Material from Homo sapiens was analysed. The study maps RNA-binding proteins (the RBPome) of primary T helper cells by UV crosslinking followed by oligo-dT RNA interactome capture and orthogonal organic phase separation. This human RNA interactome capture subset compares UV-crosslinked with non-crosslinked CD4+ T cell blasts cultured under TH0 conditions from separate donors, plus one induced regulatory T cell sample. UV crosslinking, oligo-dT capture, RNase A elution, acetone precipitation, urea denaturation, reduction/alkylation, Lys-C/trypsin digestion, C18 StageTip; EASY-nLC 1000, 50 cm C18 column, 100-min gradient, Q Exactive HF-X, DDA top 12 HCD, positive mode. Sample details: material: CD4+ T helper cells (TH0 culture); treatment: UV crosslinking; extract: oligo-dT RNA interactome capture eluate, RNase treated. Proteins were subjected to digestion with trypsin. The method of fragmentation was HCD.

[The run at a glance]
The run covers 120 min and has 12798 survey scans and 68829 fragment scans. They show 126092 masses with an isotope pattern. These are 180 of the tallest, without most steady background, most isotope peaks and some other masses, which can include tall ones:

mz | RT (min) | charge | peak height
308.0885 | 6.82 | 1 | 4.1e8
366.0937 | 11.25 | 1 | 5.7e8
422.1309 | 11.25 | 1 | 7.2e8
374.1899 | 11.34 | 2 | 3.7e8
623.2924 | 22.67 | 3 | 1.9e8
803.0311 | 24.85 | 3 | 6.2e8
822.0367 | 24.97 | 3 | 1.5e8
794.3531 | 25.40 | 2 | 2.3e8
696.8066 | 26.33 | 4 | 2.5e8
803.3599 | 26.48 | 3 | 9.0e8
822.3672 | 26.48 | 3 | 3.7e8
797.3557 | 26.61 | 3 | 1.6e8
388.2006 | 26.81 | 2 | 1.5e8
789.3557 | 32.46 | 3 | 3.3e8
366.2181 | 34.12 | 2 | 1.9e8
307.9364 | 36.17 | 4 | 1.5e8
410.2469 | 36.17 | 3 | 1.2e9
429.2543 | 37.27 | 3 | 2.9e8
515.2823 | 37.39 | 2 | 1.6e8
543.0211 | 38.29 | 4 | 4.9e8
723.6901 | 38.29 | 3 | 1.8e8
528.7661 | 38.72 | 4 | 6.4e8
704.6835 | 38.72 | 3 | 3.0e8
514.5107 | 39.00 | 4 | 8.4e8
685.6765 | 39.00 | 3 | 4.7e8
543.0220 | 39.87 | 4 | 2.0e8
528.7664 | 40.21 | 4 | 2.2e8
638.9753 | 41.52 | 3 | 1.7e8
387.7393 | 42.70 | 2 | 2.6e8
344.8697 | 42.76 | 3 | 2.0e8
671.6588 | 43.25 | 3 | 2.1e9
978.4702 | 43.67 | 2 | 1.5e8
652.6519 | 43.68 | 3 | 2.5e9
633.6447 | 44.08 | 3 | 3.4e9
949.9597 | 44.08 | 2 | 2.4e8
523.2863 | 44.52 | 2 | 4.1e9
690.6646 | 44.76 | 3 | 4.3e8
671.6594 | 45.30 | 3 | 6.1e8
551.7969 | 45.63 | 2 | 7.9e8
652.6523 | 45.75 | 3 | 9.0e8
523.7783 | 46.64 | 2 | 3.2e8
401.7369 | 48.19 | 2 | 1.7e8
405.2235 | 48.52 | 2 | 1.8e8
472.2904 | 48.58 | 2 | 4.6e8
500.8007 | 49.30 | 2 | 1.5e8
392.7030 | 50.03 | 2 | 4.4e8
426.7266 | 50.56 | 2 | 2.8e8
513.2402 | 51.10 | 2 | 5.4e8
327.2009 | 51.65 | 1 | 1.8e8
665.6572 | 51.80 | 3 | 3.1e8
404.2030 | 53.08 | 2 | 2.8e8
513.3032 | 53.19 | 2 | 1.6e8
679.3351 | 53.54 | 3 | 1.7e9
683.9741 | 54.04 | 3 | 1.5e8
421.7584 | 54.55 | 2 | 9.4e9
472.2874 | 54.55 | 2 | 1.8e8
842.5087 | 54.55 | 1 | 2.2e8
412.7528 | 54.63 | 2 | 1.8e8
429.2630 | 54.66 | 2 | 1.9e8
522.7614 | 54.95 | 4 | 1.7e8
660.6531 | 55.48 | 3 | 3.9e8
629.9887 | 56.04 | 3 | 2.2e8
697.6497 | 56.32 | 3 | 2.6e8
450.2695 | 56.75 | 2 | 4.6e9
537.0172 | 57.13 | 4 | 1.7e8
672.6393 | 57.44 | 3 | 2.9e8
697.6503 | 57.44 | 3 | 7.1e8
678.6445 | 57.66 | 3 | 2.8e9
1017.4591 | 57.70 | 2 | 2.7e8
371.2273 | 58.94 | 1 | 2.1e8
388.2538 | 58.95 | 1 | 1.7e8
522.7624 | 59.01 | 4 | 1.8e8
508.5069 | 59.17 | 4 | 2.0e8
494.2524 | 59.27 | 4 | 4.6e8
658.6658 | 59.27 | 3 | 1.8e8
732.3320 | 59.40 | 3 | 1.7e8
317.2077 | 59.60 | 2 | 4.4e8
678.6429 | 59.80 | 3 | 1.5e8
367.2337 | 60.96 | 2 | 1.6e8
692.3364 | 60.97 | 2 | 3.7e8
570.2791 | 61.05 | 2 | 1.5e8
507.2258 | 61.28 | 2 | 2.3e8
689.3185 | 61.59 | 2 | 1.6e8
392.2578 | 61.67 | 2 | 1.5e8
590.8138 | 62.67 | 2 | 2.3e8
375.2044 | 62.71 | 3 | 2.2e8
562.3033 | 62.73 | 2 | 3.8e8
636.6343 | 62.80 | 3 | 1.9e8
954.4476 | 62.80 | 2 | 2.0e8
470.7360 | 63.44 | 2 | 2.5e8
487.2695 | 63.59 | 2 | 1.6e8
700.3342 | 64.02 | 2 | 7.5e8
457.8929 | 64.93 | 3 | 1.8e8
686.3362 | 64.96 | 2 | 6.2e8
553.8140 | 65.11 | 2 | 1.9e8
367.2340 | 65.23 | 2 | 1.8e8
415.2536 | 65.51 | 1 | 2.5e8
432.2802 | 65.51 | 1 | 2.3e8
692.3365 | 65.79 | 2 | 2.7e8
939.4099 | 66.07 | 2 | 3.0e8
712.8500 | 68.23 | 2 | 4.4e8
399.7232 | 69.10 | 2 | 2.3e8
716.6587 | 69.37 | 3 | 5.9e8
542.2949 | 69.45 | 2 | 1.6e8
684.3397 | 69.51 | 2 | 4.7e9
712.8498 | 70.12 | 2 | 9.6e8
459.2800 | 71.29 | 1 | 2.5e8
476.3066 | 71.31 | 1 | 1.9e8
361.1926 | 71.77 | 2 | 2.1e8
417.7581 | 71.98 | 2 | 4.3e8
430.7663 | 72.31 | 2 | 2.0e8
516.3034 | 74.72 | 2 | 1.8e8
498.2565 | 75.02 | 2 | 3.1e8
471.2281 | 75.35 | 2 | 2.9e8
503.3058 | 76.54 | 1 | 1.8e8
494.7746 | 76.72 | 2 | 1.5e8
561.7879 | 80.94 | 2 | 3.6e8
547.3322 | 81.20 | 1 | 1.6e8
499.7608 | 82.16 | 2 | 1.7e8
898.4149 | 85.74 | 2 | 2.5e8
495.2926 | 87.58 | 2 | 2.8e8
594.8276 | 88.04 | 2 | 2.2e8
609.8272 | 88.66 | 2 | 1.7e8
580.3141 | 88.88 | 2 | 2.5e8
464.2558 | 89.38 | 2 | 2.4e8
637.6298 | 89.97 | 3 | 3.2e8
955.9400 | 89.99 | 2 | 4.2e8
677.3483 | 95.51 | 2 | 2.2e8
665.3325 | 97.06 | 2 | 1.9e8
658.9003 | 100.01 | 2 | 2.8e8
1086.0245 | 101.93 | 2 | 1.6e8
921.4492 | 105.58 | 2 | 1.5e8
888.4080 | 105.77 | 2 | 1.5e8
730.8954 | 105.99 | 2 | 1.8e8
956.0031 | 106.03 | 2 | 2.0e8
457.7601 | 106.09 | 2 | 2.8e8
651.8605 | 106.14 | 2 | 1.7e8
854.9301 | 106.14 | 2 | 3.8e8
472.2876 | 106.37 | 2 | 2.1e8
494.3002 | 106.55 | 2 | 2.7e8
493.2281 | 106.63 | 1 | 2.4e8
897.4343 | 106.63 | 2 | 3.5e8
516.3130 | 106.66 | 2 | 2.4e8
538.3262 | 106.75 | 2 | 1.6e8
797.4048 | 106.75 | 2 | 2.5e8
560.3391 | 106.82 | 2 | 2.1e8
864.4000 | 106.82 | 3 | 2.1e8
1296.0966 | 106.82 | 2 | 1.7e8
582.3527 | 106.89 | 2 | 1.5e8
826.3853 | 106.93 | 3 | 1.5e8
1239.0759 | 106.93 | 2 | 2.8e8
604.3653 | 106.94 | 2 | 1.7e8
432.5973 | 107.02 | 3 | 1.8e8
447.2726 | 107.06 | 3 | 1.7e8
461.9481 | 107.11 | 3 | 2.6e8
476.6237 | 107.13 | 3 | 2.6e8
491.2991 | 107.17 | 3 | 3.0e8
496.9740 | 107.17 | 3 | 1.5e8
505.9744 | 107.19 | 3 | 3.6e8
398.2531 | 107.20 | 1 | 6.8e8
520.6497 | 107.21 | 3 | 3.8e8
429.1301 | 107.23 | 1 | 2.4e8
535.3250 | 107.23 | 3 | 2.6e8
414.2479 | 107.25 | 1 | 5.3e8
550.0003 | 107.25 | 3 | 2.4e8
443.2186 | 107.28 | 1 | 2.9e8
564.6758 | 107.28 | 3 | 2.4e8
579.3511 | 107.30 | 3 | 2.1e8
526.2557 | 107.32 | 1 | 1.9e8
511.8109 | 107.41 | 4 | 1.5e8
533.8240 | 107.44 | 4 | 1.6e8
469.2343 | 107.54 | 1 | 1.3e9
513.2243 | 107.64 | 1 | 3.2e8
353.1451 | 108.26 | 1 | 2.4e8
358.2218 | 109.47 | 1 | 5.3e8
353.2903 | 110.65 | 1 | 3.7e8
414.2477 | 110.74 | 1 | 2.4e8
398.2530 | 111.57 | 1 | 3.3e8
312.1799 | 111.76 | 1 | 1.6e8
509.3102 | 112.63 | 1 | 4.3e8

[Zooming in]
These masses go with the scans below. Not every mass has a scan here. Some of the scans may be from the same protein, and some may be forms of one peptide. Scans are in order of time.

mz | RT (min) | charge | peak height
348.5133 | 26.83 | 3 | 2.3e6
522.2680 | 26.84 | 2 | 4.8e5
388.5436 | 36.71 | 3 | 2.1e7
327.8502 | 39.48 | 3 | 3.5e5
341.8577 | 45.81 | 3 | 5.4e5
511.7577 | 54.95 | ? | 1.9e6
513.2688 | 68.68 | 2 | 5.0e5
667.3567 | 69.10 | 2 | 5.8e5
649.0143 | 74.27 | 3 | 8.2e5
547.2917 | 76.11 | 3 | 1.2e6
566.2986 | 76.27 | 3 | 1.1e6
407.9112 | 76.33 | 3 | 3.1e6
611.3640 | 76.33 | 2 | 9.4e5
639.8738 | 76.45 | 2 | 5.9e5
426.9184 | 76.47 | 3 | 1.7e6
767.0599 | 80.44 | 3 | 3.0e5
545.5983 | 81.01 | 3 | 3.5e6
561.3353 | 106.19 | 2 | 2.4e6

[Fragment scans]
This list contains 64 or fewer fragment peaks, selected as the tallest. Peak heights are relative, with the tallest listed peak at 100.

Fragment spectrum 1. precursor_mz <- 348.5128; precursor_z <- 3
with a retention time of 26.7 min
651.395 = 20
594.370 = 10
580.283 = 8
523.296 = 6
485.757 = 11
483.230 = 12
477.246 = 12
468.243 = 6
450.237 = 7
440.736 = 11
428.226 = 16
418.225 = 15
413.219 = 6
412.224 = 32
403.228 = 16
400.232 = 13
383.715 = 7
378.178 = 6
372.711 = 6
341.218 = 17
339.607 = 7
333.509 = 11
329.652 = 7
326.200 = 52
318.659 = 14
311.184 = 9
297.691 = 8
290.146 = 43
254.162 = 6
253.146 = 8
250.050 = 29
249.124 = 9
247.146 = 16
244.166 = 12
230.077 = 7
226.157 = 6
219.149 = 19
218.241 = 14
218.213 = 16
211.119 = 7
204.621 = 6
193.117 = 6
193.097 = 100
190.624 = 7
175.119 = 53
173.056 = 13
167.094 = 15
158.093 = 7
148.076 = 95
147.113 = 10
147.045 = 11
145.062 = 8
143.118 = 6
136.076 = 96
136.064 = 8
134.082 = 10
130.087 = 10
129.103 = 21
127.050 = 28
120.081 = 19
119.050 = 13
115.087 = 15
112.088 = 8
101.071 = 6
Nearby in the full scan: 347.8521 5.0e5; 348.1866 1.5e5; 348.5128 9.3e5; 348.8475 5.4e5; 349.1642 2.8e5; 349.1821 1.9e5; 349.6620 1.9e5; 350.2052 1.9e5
Fragment annotation:
193.097: a1
136.076: immonium Y
326.200: y6 2+
412.224: y8 2+
129.103: y1-H2O
651.395: y6
341.218: y3
244.166: y2
147.113: y1
130.087: y1-NH3
594.370: y5
311.184: int GPR
112.088: immonium R-NH3
297.691: y5 2+
383.715: y7 2+
230.077: int GDG
226.157: y2-H2O
Peptide matches:
1. (+57.02)-YGDGPRPPK - tentative
2. YGD(+57.02)GPRPPK - speculative
Localization is not certain.
From: ATP-dependent RNA helicase A (DHX9, Q08211), if the peptide is right

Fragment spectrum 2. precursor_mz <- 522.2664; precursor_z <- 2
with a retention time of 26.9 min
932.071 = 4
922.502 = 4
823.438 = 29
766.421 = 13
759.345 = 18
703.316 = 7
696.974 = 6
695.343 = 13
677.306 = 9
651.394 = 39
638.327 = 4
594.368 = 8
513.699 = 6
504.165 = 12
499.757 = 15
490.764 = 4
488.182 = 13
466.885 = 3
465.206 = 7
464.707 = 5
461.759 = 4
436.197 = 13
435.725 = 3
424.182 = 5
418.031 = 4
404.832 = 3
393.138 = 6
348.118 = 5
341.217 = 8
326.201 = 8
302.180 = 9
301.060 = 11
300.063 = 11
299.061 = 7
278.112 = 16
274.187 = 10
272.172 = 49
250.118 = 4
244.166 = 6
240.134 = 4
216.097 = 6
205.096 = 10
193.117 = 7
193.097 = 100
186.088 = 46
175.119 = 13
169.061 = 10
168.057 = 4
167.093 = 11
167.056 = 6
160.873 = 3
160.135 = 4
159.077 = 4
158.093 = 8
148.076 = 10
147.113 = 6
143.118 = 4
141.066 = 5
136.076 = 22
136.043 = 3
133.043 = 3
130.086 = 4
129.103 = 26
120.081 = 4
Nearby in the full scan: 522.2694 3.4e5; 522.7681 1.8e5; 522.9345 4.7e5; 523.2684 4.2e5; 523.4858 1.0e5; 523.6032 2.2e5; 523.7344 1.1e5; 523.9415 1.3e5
Fragment annotation:
193.097: a1
651.394: y6
823.438: y8
129.103: y1-H2O
136.076: immonium Y
278.112: b2
766.421: y7
341.217: y3
594.368: y5
326.201: y6 2+
703.316: b6
147.113: y1
244.166: y2
393.138: b3
250.118: a2
130.086: y1-NH3
Peptide matches:
1. (+57.02)-YGDGPRPPK - fair
From: ATP-dependent RNA helicase A (DHX9, Q08211), if the peptide is right

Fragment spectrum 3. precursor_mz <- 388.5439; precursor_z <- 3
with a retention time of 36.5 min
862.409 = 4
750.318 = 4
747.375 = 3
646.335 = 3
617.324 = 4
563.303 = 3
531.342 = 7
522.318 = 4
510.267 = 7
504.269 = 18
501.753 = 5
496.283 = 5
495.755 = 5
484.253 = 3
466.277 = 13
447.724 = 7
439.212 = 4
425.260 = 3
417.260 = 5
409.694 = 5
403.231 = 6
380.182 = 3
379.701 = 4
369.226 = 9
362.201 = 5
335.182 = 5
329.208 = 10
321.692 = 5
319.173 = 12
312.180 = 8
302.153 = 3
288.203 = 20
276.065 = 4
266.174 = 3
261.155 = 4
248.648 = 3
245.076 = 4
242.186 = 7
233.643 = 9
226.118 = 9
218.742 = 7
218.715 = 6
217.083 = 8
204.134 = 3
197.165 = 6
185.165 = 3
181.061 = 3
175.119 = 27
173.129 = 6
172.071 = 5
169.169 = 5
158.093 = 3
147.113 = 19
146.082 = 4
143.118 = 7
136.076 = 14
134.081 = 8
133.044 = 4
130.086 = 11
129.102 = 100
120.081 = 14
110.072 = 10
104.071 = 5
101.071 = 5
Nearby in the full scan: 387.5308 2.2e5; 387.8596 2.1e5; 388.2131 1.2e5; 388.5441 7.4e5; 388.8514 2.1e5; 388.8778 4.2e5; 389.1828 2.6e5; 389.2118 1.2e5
Fragment annotation:
175.119: y1
288.203: y2
504.269: y7 2+
136.076: immonium Y
447.724: y6 2+
495.755: y7-NH3 2+
101.071: immonium Q
439.212: y6-NH3 2+
302.153: y4 2+
747.375: b5
158.093: y1-NH3
Peptide matches:
1. RLYQE(+57.02)EIR - tentative
2. (+57.02)-RLYQEEIR - speculative
3. RLYQEE(+57.02)IR - speculative
Localization is not certain.

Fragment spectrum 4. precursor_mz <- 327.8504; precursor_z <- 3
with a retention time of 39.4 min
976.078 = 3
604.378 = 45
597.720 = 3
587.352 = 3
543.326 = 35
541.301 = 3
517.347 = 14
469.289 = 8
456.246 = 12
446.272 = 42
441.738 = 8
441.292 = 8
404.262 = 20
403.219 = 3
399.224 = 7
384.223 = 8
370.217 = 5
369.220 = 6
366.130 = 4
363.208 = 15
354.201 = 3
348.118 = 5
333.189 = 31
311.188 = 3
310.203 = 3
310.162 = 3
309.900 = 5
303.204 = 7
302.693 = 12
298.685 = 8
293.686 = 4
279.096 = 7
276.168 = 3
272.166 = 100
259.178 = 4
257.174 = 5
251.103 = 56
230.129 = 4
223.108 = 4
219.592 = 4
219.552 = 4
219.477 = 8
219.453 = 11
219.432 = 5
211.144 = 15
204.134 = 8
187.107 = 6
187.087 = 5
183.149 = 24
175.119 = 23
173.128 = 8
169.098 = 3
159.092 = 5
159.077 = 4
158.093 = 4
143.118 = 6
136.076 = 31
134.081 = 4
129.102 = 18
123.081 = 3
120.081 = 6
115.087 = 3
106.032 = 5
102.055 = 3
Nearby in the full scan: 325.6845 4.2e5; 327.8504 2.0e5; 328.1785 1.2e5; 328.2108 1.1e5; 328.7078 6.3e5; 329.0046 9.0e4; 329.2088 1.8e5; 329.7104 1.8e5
Fragment annotation:
604.378: y5
136.076: immonium Y
175.119: y1
404.262: y3
517.347: y4
302.693: y5 2+
384.223: y6 2+
441.738: y7 2+
187.107: a2
348.118: int DYS-H2O
259.178: y4 2+
293.686: y5-H2O 2+
158.093: y1-NH3
366.130: int DYS
587.352: y5-NH3
Peptide matches:
1. VDYSITKR - firm
From: Transformer-2 protein homolog alpha (TRA2A, Q13595)

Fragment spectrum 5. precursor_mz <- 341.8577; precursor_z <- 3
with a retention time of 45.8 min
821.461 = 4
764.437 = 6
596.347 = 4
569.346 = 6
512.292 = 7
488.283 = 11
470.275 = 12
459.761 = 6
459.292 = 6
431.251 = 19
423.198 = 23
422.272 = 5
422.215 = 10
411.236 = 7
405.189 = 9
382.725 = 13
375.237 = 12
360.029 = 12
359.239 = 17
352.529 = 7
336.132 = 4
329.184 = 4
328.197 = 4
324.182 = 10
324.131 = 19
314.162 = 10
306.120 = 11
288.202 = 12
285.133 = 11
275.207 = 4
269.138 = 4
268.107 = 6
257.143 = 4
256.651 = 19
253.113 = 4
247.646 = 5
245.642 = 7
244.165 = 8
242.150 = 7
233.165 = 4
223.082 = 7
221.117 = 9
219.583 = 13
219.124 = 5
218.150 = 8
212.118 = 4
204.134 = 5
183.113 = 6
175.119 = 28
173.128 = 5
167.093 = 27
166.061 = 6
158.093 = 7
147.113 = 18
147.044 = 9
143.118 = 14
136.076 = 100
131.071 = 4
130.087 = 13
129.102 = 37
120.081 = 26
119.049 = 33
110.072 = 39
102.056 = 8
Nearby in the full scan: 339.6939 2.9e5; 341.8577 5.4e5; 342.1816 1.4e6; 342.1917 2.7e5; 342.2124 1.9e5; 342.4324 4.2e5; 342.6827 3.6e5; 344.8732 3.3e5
Fragment annotation:
110.072: immonium H
175.119: y1
423.198: b3
324.131: b2
359.239: y3
470.275: y4-H2O
288.202: y2
488.283: y4
306.120: b2-H2O
405.189: b3-H2O
102.056: a1
158.093: y1-NH3
Peptide matches:
1. EH(+57.02)VIEALR - tentative
2. E(+57.02)HVIEALR - speculative
3. (+57.02)-EHVIEALR - speculative
Localization is not certain.
From: Large ribosomal subunit protein uL16 (RPL10, P27635) (or a close relative), if the peptide is right

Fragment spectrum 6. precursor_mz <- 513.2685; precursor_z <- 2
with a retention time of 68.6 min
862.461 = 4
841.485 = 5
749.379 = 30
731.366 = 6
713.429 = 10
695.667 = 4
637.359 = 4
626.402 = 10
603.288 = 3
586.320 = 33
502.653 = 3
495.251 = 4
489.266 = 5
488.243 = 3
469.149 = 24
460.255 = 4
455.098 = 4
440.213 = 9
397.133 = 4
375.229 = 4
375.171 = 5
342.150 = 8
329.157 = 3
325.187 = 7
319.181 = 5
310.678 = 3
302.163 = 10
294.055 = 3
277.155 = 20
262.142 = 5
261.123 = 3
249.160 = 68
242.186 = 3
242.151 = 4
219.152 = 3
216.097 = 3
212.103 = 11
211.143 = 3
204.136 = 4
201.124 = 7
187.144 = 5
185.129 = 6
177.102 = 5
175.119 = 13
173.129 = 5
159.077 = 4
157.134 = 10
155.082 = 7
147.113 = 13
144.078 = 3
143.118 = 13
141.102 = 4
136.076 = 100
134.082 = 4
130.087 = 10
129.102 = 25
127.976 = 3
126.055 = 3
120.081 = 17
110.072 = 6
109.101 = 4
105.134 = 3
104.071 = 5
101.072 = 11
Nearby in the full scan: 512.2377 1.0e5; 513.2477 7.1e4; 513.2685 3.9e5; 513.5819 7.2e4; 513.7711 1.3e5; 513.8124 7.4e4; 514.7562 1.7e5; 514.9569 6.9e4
Fragment annotation:
136.076: immonium Y
249.160: a2
586.320: y5
749.379: y6
129.102: y1-H2O
277.155: b2
147.113: y1
212.103: int PN
130.087: y1-NH3
440.213: b3
325.187: int PNI
731.366: y6-H2O
262.142: y2
489.266: y4
375.229: y3
862.461: y7
261.123: int YP
Peptide matches:
1. YLYPNIDK - good
From: Signal transducer and activator of transcription 1-alpha/beta (STAT1, P42224)

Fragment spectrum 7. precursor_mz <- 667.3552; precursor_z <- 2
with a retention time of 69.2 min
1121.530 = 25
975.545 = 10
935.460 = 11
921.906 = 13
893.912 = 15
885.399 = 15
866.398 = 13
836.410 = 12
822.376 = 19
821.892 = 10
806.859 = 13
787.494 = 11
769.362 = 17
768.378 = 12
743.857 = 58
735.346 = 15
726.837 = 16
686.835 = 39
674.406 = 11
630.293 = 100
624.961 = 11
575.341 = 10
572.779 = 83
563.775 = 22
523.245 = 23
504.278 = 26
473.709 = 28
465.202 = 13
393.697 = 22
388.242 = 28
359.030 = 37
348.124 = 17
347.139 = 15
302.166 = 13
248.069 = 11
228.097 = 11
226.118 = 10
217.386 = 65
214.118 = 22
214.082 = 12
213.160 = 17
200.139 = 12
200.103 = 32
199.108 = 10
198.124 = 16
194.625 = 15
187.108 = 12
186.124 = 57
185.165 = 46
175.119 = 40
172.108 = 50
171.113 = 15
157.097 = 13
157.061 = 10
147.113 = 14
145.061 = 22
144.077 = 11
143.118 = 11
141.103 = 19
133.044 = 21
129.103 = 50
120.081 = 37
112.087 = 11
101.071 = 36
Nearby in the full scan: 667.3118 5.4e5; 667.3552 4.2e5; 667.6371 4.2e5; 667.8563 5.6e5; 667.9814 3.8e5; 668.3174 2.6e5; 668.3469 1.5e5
Fragment annotation:
129.103: y1-H2O
172.108: a2
101.071: a1
200.103: b2
347.139: b3
147.113: y1
787.494: y7
674.406: y6
575.341: y5
Peptide matches:
1. (+57.02)-AAM(+15.99)EALVVEVTK - speculative
From: ATP-dependent RNA helicase A (DHX9, Q08211), if the peptide is right

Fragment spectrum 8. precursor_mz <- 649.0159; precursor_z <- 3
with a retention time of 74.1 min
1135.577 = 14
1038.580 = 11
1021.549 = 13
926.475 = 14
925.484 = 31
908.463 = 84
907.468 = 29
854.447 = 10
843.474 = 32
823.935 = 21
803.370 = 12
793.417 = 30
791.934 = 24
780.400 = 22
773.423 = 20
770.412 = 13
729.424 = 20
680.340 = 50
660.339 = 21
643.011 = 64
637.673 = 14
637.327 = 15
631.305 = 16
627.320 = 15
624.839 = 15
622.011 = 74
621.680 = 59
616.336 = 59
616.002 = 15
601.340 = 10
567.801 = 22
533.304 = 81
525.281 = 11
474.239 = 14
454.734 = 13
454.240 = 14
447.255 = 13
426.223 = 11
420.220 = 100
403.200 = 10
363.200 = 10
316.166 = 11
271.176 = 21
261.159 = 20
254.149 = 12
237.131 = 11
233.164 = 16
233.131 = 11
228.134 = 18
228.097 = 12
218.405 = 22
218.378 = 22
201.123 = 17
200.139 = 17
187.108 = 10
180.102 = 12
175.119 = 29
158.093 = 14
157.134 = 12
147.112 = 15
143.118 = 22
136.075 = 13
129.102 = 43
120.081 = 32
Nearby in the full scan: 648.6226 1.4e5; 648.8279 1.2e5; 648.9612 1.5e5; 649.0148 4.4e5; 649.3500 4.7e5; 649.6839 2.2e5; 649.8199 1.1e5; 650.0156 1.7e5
Fragment annotation:
420.220: y4
908.463: b9-NH3
533.304: y5
643.011: prec-H2O 3+
680.340: y6
843.474: y8-CH4SO
925.484: b9
793.417: y7
907.468: y8
175.119: y1
791.934: y16-CH4SO 2+
567.801: b11-H2O 2+
780.400: b7-NH3
271.176: a2
823.935: y16 2+
729.424: y7-CH4SO
228.134: int IN
200.139: int IN-CO
201.123: int IS
624.839: b12-NH3 2+
454.240: y8 2+
1135.577: b11-NH3
158.093: a1
454.734: b9-NH3 2+
1021.549: b10-NH3
525.281: b4-NH3
426.223: b8-NH3 2+
1038.580: b10
363.200: y3
Peptide matches:
1. (+57.02)-QISRPSAAGINLM(+15.99)IGSTR - speculative
From: ATP-dependent RNA helicase A (DHX9, Q08211), if the peptide is right

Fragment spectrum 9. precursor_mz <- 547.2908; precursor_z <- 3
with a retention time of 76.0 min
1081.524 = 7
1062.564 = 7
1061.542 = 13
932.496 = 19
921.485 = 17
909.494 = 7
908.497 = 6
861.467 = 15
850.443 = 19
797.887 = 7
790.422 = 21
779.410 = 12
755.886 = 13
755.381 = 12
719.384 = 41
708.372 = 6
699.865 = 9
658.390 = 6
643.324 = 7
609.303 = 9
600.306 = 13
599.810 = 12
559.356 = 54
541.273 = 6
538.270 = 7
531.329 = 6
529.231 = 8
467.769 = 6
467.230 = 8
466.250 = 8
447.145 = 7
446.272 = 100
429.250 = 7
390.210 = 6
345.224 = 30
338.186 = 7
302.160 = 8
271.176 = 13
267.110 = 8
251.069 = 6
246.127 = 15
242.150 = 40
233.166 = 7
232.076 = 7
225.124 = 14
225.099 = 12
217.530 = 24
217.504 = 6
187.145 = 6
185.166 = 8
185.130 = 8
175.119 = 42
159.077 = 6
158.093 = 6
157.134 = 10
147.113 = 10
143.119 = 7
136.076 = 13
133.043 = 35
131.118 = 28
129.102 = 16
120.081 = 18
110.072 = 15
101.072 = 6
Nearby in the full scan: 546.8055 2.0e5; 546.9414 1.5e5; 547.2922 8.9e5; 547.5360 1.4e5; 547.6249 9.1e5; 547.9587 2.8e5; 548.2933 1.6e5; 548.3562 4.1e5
Fragment annotation:
446.272: y4
559.356: y5
175.119: y1
719.384: y6
242.150: b2
133.043: immonium C(cam)
345.224: y3
790.422: y7
932.496: y9
850.443: b8
921.485: b9
110.072: immonium H
861.467: y8
225.124: b2-NH3
1061.542: y10
271.176: y2-NH3
755.886: y14-NH3 2+ isotope
599.810: y11 2+
755.381: y14-NH3 2+
779.410: b7
225.099: int SH
699.865: y13 2+
267.110: int HE
429.250: y4-NH3
643.324: y12 2+
1081.524: b10
232.076: int AC(+57.02)
390.210: b7 2+
101.072: immonium Q
159.077: int TG
708.372: b6
158.093: y1-NH3
Peptide matches:
1. LQISHEAAAC(+57.02)ITGLR - firm
From: ATP-dependent RNA helicase A (DHX9, Q08211)

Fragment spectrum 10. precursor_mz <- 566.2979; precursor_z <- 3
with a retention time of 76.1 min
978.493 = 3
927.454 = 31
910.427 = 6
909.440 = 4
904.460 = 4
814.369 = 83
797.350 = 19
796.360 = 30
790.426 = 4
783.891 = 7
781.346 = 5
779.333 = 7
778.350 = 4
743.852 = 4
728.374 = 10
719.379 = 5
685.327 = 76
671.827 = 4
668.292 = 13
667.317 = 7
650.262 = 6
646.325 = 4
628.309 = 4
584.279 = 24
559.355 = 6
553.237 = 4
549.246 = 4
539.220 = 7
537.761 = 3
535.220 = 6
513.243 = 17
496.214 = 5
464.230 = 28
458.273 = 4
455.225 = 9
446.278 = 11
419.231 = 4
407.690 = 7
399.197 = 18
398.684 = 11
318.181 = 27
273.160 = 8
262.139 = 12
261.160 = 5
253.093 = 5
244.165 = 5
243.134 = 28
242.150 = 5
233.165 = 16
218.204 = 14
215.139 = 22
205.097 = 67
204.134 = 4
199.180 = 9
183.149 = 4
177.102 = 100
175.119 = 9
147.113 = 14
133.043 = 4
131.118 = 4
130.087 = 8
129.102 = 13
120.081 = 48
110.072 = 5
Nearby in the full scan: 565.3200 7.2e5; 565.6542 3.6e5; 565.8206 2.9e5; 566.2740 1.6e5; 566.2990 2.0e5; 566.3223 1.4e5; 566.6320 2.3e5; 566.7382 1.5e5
Fragment annotation:
446.278: y4
728.374: y13 2+
175.119: y1
783.891: y14-NH3 2+
559.355: y5
242.150: b2
719.379: y6
110.072: immonium H
133.043: immonium C(cam)
628.309: y11 2+
790.426: y7
671.827: y12 2+
978.493: b9
Peptide matches:
1. LQISH(+57.02)EAAAC(+57.02)ITGLR - speculative
2. LQISHE(+57.02)AAAC(+57.02)ITGLR - speculative
Localization is not certain.
From: ATP-dependent RNA helicase A (DHX9, Q08211), if the peptide is right

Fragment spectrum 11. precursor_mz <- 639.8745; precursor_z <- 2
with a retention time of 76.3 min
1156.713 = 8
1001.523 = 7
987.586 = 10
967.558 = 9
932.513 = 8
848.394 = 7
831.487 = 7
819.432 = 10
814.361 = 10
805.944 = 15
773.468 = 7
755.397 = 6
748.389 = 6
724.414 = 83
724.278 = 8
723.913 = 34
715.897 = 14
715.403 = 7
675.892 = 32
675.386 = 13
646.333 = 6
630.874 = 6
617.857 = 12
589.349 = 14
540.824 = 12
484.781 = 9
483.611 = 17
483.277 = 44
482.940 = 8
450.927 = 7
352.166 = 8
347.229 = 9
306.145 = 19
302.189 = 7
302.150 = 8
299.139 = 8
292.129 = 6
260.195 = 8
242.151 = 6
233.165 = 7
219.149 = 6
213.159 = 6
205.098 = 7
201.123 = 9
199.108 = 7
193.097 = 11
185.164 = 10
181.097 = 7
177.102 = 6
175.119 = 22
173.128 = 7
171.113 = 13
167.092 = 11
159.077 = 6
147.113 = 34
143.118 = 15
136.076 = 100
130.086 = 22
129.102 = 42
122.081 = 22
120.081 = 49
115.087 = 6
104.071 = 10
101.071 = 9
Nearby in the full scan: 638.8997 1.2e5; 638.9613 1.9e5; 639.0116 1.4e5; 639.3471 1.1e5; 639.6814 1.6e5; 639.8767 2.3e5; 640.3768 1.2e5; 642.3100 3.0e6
Fragment annotation:
129.102: y1-H2O
147.113: y1
130.086: y1-NH3
589.349: y10 2+
171.113: a2
540.824: y9 2+
819.432: b7
967.558: y8
347.229: y3
932.513: b8
260.195: y2
773.468: y7
199.108: b2
1001.523: b9-H2O
181.097: b2-H2O
748.389: b6
630.874: prec-H2O 2+
Peptide matches:
1. TPLH(+57.02)EIALSIK - good
From: ATP-dependent RNA helicase A (DHX9, Q08211)

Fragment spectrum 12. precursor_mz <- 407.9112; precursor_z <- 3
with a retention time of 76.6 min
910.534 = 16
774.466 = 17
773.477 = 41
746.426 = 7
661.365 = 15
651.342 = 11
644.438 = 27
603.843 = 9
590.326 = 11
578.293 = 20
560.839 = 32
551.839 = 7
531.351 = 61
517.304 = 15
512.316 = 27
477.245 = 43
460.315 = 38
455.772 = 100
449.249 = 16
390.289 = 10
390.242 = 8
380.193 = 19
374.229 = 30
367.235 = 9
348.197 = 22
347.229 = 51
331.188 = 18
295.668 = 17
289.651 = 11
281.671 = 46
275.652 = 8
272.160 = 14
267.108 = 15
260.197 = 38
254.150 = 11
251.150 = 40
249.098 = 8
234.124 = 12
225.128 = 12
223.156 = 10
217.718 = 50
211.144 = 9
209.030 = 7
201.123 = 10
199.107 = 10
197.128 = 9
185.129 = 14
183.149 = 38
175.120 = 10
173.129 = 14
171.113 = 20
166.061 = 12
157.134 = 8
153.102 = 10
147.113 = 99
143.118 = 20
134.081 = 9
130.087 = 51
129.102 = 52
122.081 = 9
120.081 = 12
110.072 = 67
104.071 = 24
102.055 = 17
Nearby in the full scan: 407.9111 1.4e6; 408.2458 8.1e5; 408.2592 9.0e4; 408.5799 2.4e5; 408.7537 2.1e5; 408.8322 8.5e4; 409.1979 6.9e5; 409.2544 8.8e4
Relative to scan 11, this peptide measures about 57.02 Da lighter. Shared peaks include that scan's b2, y1, y2, y3 and y7. Shifted by that mass, divided by the ion's charge: scan 11's y8 to 910.534, y9 2+ to 512.316, y10 2+ to 560.839.
Fragment annotation:
455.772: y8 2+
147.113: y1
110.072: immonium H
531.351: y5
129.102: y1-H2O
130.087: y1-NH3
347.229: y3
477.245: int PLHE
773.477: y7
251.150: int LH
183.149: int PL-CO
460.315: y4
260.197: y2
560.839: y10 2+
374.229: y10 3+
512.316: y9 2+
644.438: y6
578.293: b5
171.113: a2
380.193: int LHE
102.055: immonium E
910.534: y8
449.249: b4
267.108: int HE
661.365: int PLHEIA
173.129: int LS-CO
272.160: int ALS
185.129: int IA
225.128: b4 2+
254.150: int ALS-H2O
289.651: b5 2+
590.326: int PLHEI
201.123: int LS
223.156: int LH-CO
199.107: b2
211.144: int PL
157.134: int IA-CO
249.098: int HE-H2O
551.839: y10-H2O 2+
Peptide matches:
1. TPLHEIALSIK - firm
From: ATP-dependent RNA helicase A (DHX9, Q08211)

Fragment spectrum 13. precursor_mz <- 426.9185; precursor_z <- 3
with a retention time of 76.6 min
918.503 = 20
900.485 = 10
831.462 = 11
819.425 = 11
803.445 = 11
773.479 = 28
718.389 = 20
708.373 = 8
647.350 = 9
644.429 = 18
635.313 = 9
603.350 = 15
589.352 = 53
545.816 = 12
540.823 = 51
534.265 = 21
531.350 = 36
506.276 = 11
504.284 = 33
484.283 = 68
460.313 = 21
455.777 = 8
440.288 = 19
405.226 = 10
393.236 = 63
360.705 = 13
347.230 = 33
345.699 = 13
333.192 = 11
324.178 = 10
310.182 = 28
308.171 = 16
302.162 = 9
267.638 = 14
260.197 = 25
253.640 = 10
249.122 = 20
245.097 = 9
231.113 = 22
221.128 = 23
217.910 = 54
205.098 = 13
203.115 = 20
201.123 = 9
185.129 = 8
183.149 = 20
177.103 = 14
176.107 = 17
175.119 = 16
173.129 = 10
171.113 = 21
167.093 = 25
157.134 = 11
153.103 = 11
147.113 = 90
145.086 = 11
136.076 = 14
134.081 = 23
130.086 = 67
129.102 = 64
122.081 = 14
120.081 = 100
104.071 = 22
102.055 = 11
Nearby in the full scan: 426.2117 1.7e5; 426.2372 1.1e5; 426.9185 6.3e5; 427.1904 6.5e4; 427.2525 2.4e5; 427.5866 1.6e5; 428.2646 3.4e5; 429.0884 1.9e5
Same neutral mass as scan 11, at another charge and at about the same time. The peaks in common include scan 11's y1, y2, y3, y7, y9 2+ and y10 2+.
Fragment annotation:
147.113: y1
484.283: y8 2+
130.086: y1-NH3
129.102: y1-H2O
393.236: y10 3+
589.352: y10 2+
540.823: y9 2+
531.350: y5
347.230: y3
773.479: y7
260.197: y2
171.113: a2
534.265: int PLH(+57.02)E
460.313: y4
718.389: int PLH(+57.02)EIA
644.429: y6
506.276: b4
102.055: immonium E
253.640: b4 2+
405.226: int PLH(+57.02)
647.350: int PLH(+57.02)EI
635.313: b5
Peptide matches:
1. TPLH(+57.02)EIALSIK - fair
From: ATP-dependent RNA helicase A (DHX9, Q08211), if the peptide is right

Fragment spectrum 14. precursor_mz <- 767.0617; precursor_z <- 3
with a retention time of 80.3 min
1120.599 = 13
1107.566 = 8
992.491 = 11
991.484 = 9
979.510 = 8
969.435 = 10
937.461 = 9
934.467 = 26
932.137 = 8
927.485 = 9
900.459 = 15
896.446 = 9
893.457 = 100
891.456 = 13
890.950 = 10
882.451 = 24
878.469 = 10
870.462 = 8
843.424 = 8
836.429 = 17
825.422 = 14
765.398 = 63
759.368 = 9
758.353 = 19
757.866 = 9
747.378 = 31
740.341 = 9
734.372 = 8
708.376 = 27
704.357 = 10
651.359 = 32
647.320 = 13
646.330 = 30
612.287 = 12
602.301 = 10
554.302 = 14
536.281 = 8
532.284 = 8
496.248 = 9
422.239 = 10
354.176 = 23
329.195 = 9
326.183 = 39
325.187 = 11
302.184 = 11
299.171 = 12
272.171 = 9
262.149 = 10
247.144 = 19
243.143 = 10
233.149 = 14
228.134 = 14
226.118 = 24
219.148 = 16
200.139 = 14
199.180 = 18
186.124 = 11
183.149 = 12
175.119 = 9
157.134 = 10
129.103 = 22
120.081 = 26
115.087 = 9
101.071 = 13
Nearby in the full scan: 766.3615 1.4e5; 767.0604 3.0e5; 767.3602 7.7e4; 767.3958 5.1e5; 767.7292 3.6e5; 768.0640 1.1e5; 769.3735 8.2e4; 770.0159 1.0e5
Fragment annotation:
893.457: y10
765.398: y8
326.183: y6 2+
651.359: y6
708.376: y7
758.353: b8
836.429: y9
554.302: y5
228.134: int GGI
101.071: immonium Q
1120.599: y12
612.287: b7-H2O
299.171: int GIQ
325.187: int PIN
969.435: b11
740.341: b8-H2O
175.119: y1
272.171: y2
329.195: y3
Peptide matches:
1. GPM(+15.99)TGGIQGPGPINIGAGGPPQGPR - firm
From: Cleavage stimulation factor subunit 2 tau variant (CSTF2T, Q9H0L4)

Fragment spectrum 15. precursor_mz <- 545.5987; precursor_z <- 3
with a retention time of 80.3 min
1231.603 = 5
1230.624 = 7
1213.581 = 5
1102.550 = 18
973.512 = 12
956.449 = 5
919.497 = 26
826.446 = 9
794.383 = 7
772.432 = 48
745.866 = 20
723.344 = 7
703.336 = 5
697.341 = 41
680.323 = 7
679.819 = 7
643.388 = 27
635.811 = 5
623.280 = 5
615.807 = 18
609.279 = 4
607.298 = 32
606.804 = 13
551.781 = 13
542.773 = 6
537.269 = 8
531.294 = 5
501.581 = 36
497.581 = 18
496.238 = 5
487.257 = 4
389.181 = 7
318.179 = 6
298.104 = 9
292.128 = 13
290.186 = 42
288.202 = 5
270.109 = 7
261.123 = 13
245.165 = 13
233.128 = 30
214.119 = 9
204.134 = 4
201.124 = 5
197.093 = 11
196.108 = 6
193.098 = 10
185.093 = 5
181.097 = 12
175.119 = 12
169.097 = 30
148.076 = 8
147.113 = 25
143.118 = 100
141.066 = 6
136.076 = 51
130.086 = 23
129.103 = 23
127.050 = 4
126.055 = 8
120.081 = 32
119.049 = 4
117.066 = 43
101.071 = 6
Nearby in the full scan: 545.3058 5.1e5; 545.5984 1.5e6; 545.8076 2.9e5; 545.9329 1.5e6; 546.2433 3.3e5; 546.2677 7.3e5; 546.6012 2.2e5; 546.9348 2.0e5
Fragment annotation:
120.081: immonium F
607.298: y11-NH3 2+
147.113: y1
129.103: y1-H2O
130.086: y1-NH3
615.807: y11 2+
1102.550: y9
606.804: y11-H2O 2+
551.781: y9 2+
973.512: y8
680.323: y12 2+
1230.624: y11
542.773: y9-H2O 2+
101.071: immonium Q
1213.581: y11-NH3
487.257: y8 2+
Peptide matches:
1. FQEGAEMLLNPEEK - fair
From: Zinc finger protein 768 (ZNF768, Q9H5H4), if the peptide is right

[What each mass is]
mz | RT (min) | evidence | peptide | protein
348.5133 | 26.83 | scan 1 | (+57.02)-YGDGPRPPK (only a guess) | DHX9, if the peptide is right
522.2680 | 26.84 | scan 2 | (+57.02)-YGDGPRPPK (uncertain) | DHX9, if the peptide is right
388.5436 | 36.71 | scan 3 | RLYQE(+57.02)EIR (uncertain) | -
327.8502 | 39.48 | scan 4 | VDYSITKR | TRA2A
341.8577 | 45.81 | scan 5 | EH(+57.02)VIEALR (uncertain) | RPL10 (or a close relative), if the peptide is right
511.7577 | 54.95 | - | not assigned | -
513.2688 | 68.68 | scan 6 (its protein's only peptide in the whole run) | YLYPNIDK | STAT1 (rests on one peptide)
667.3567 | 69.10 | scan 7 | (+57.02)-AAM(+15.99)EALVVEVTK (only a guess) | DHX9, if the peptide is right
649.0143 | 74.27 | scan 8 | (+57.02)-QISRPSAAGINLM(+15.99)IGSTR (only a guess) | DHX9, if the peptide is right
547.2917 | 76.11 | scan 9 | LQISHEAAAC(+57.02)ITGLR | DHX9
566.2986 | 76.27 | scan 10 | LQISH(+57.02)EAAAC(+57.02)ITGLR (only a guess) | DHX9, if the peptide is right
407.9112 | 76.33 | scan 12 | TPLHEIALSIK | DHX9
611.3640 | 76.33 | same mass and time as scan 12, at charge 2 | TPLHEIALSIK | DHX9
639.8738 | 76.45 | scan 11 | TPLH(+57.02)EIALSIK | DHX9
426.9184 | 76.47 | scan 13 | TPLH(+57.02)EIALSIK (uncertain) | DHX9, if the peptide is right
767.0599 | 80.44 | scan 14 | GPM(+15.99)TGGIQGPGPINIGAGGPPQGPR | CSTF2T
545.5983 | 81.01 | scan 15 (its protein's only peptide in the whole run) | FQEGAEMLLNPEEK (uncertain) | ZNF768, if the peptide is right (rests on one peptide)
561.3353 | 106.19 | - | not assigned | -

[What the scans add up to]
- Scans 9, 11 and 12: 2 peptides of ATP-dependent RNA helicase A (DHX9, Q08211). These scans cover residues 796-806 and 1090-1104 of its 1270 residues. Scans 1, 2, 7, 8, 10 and 13 may belong here too.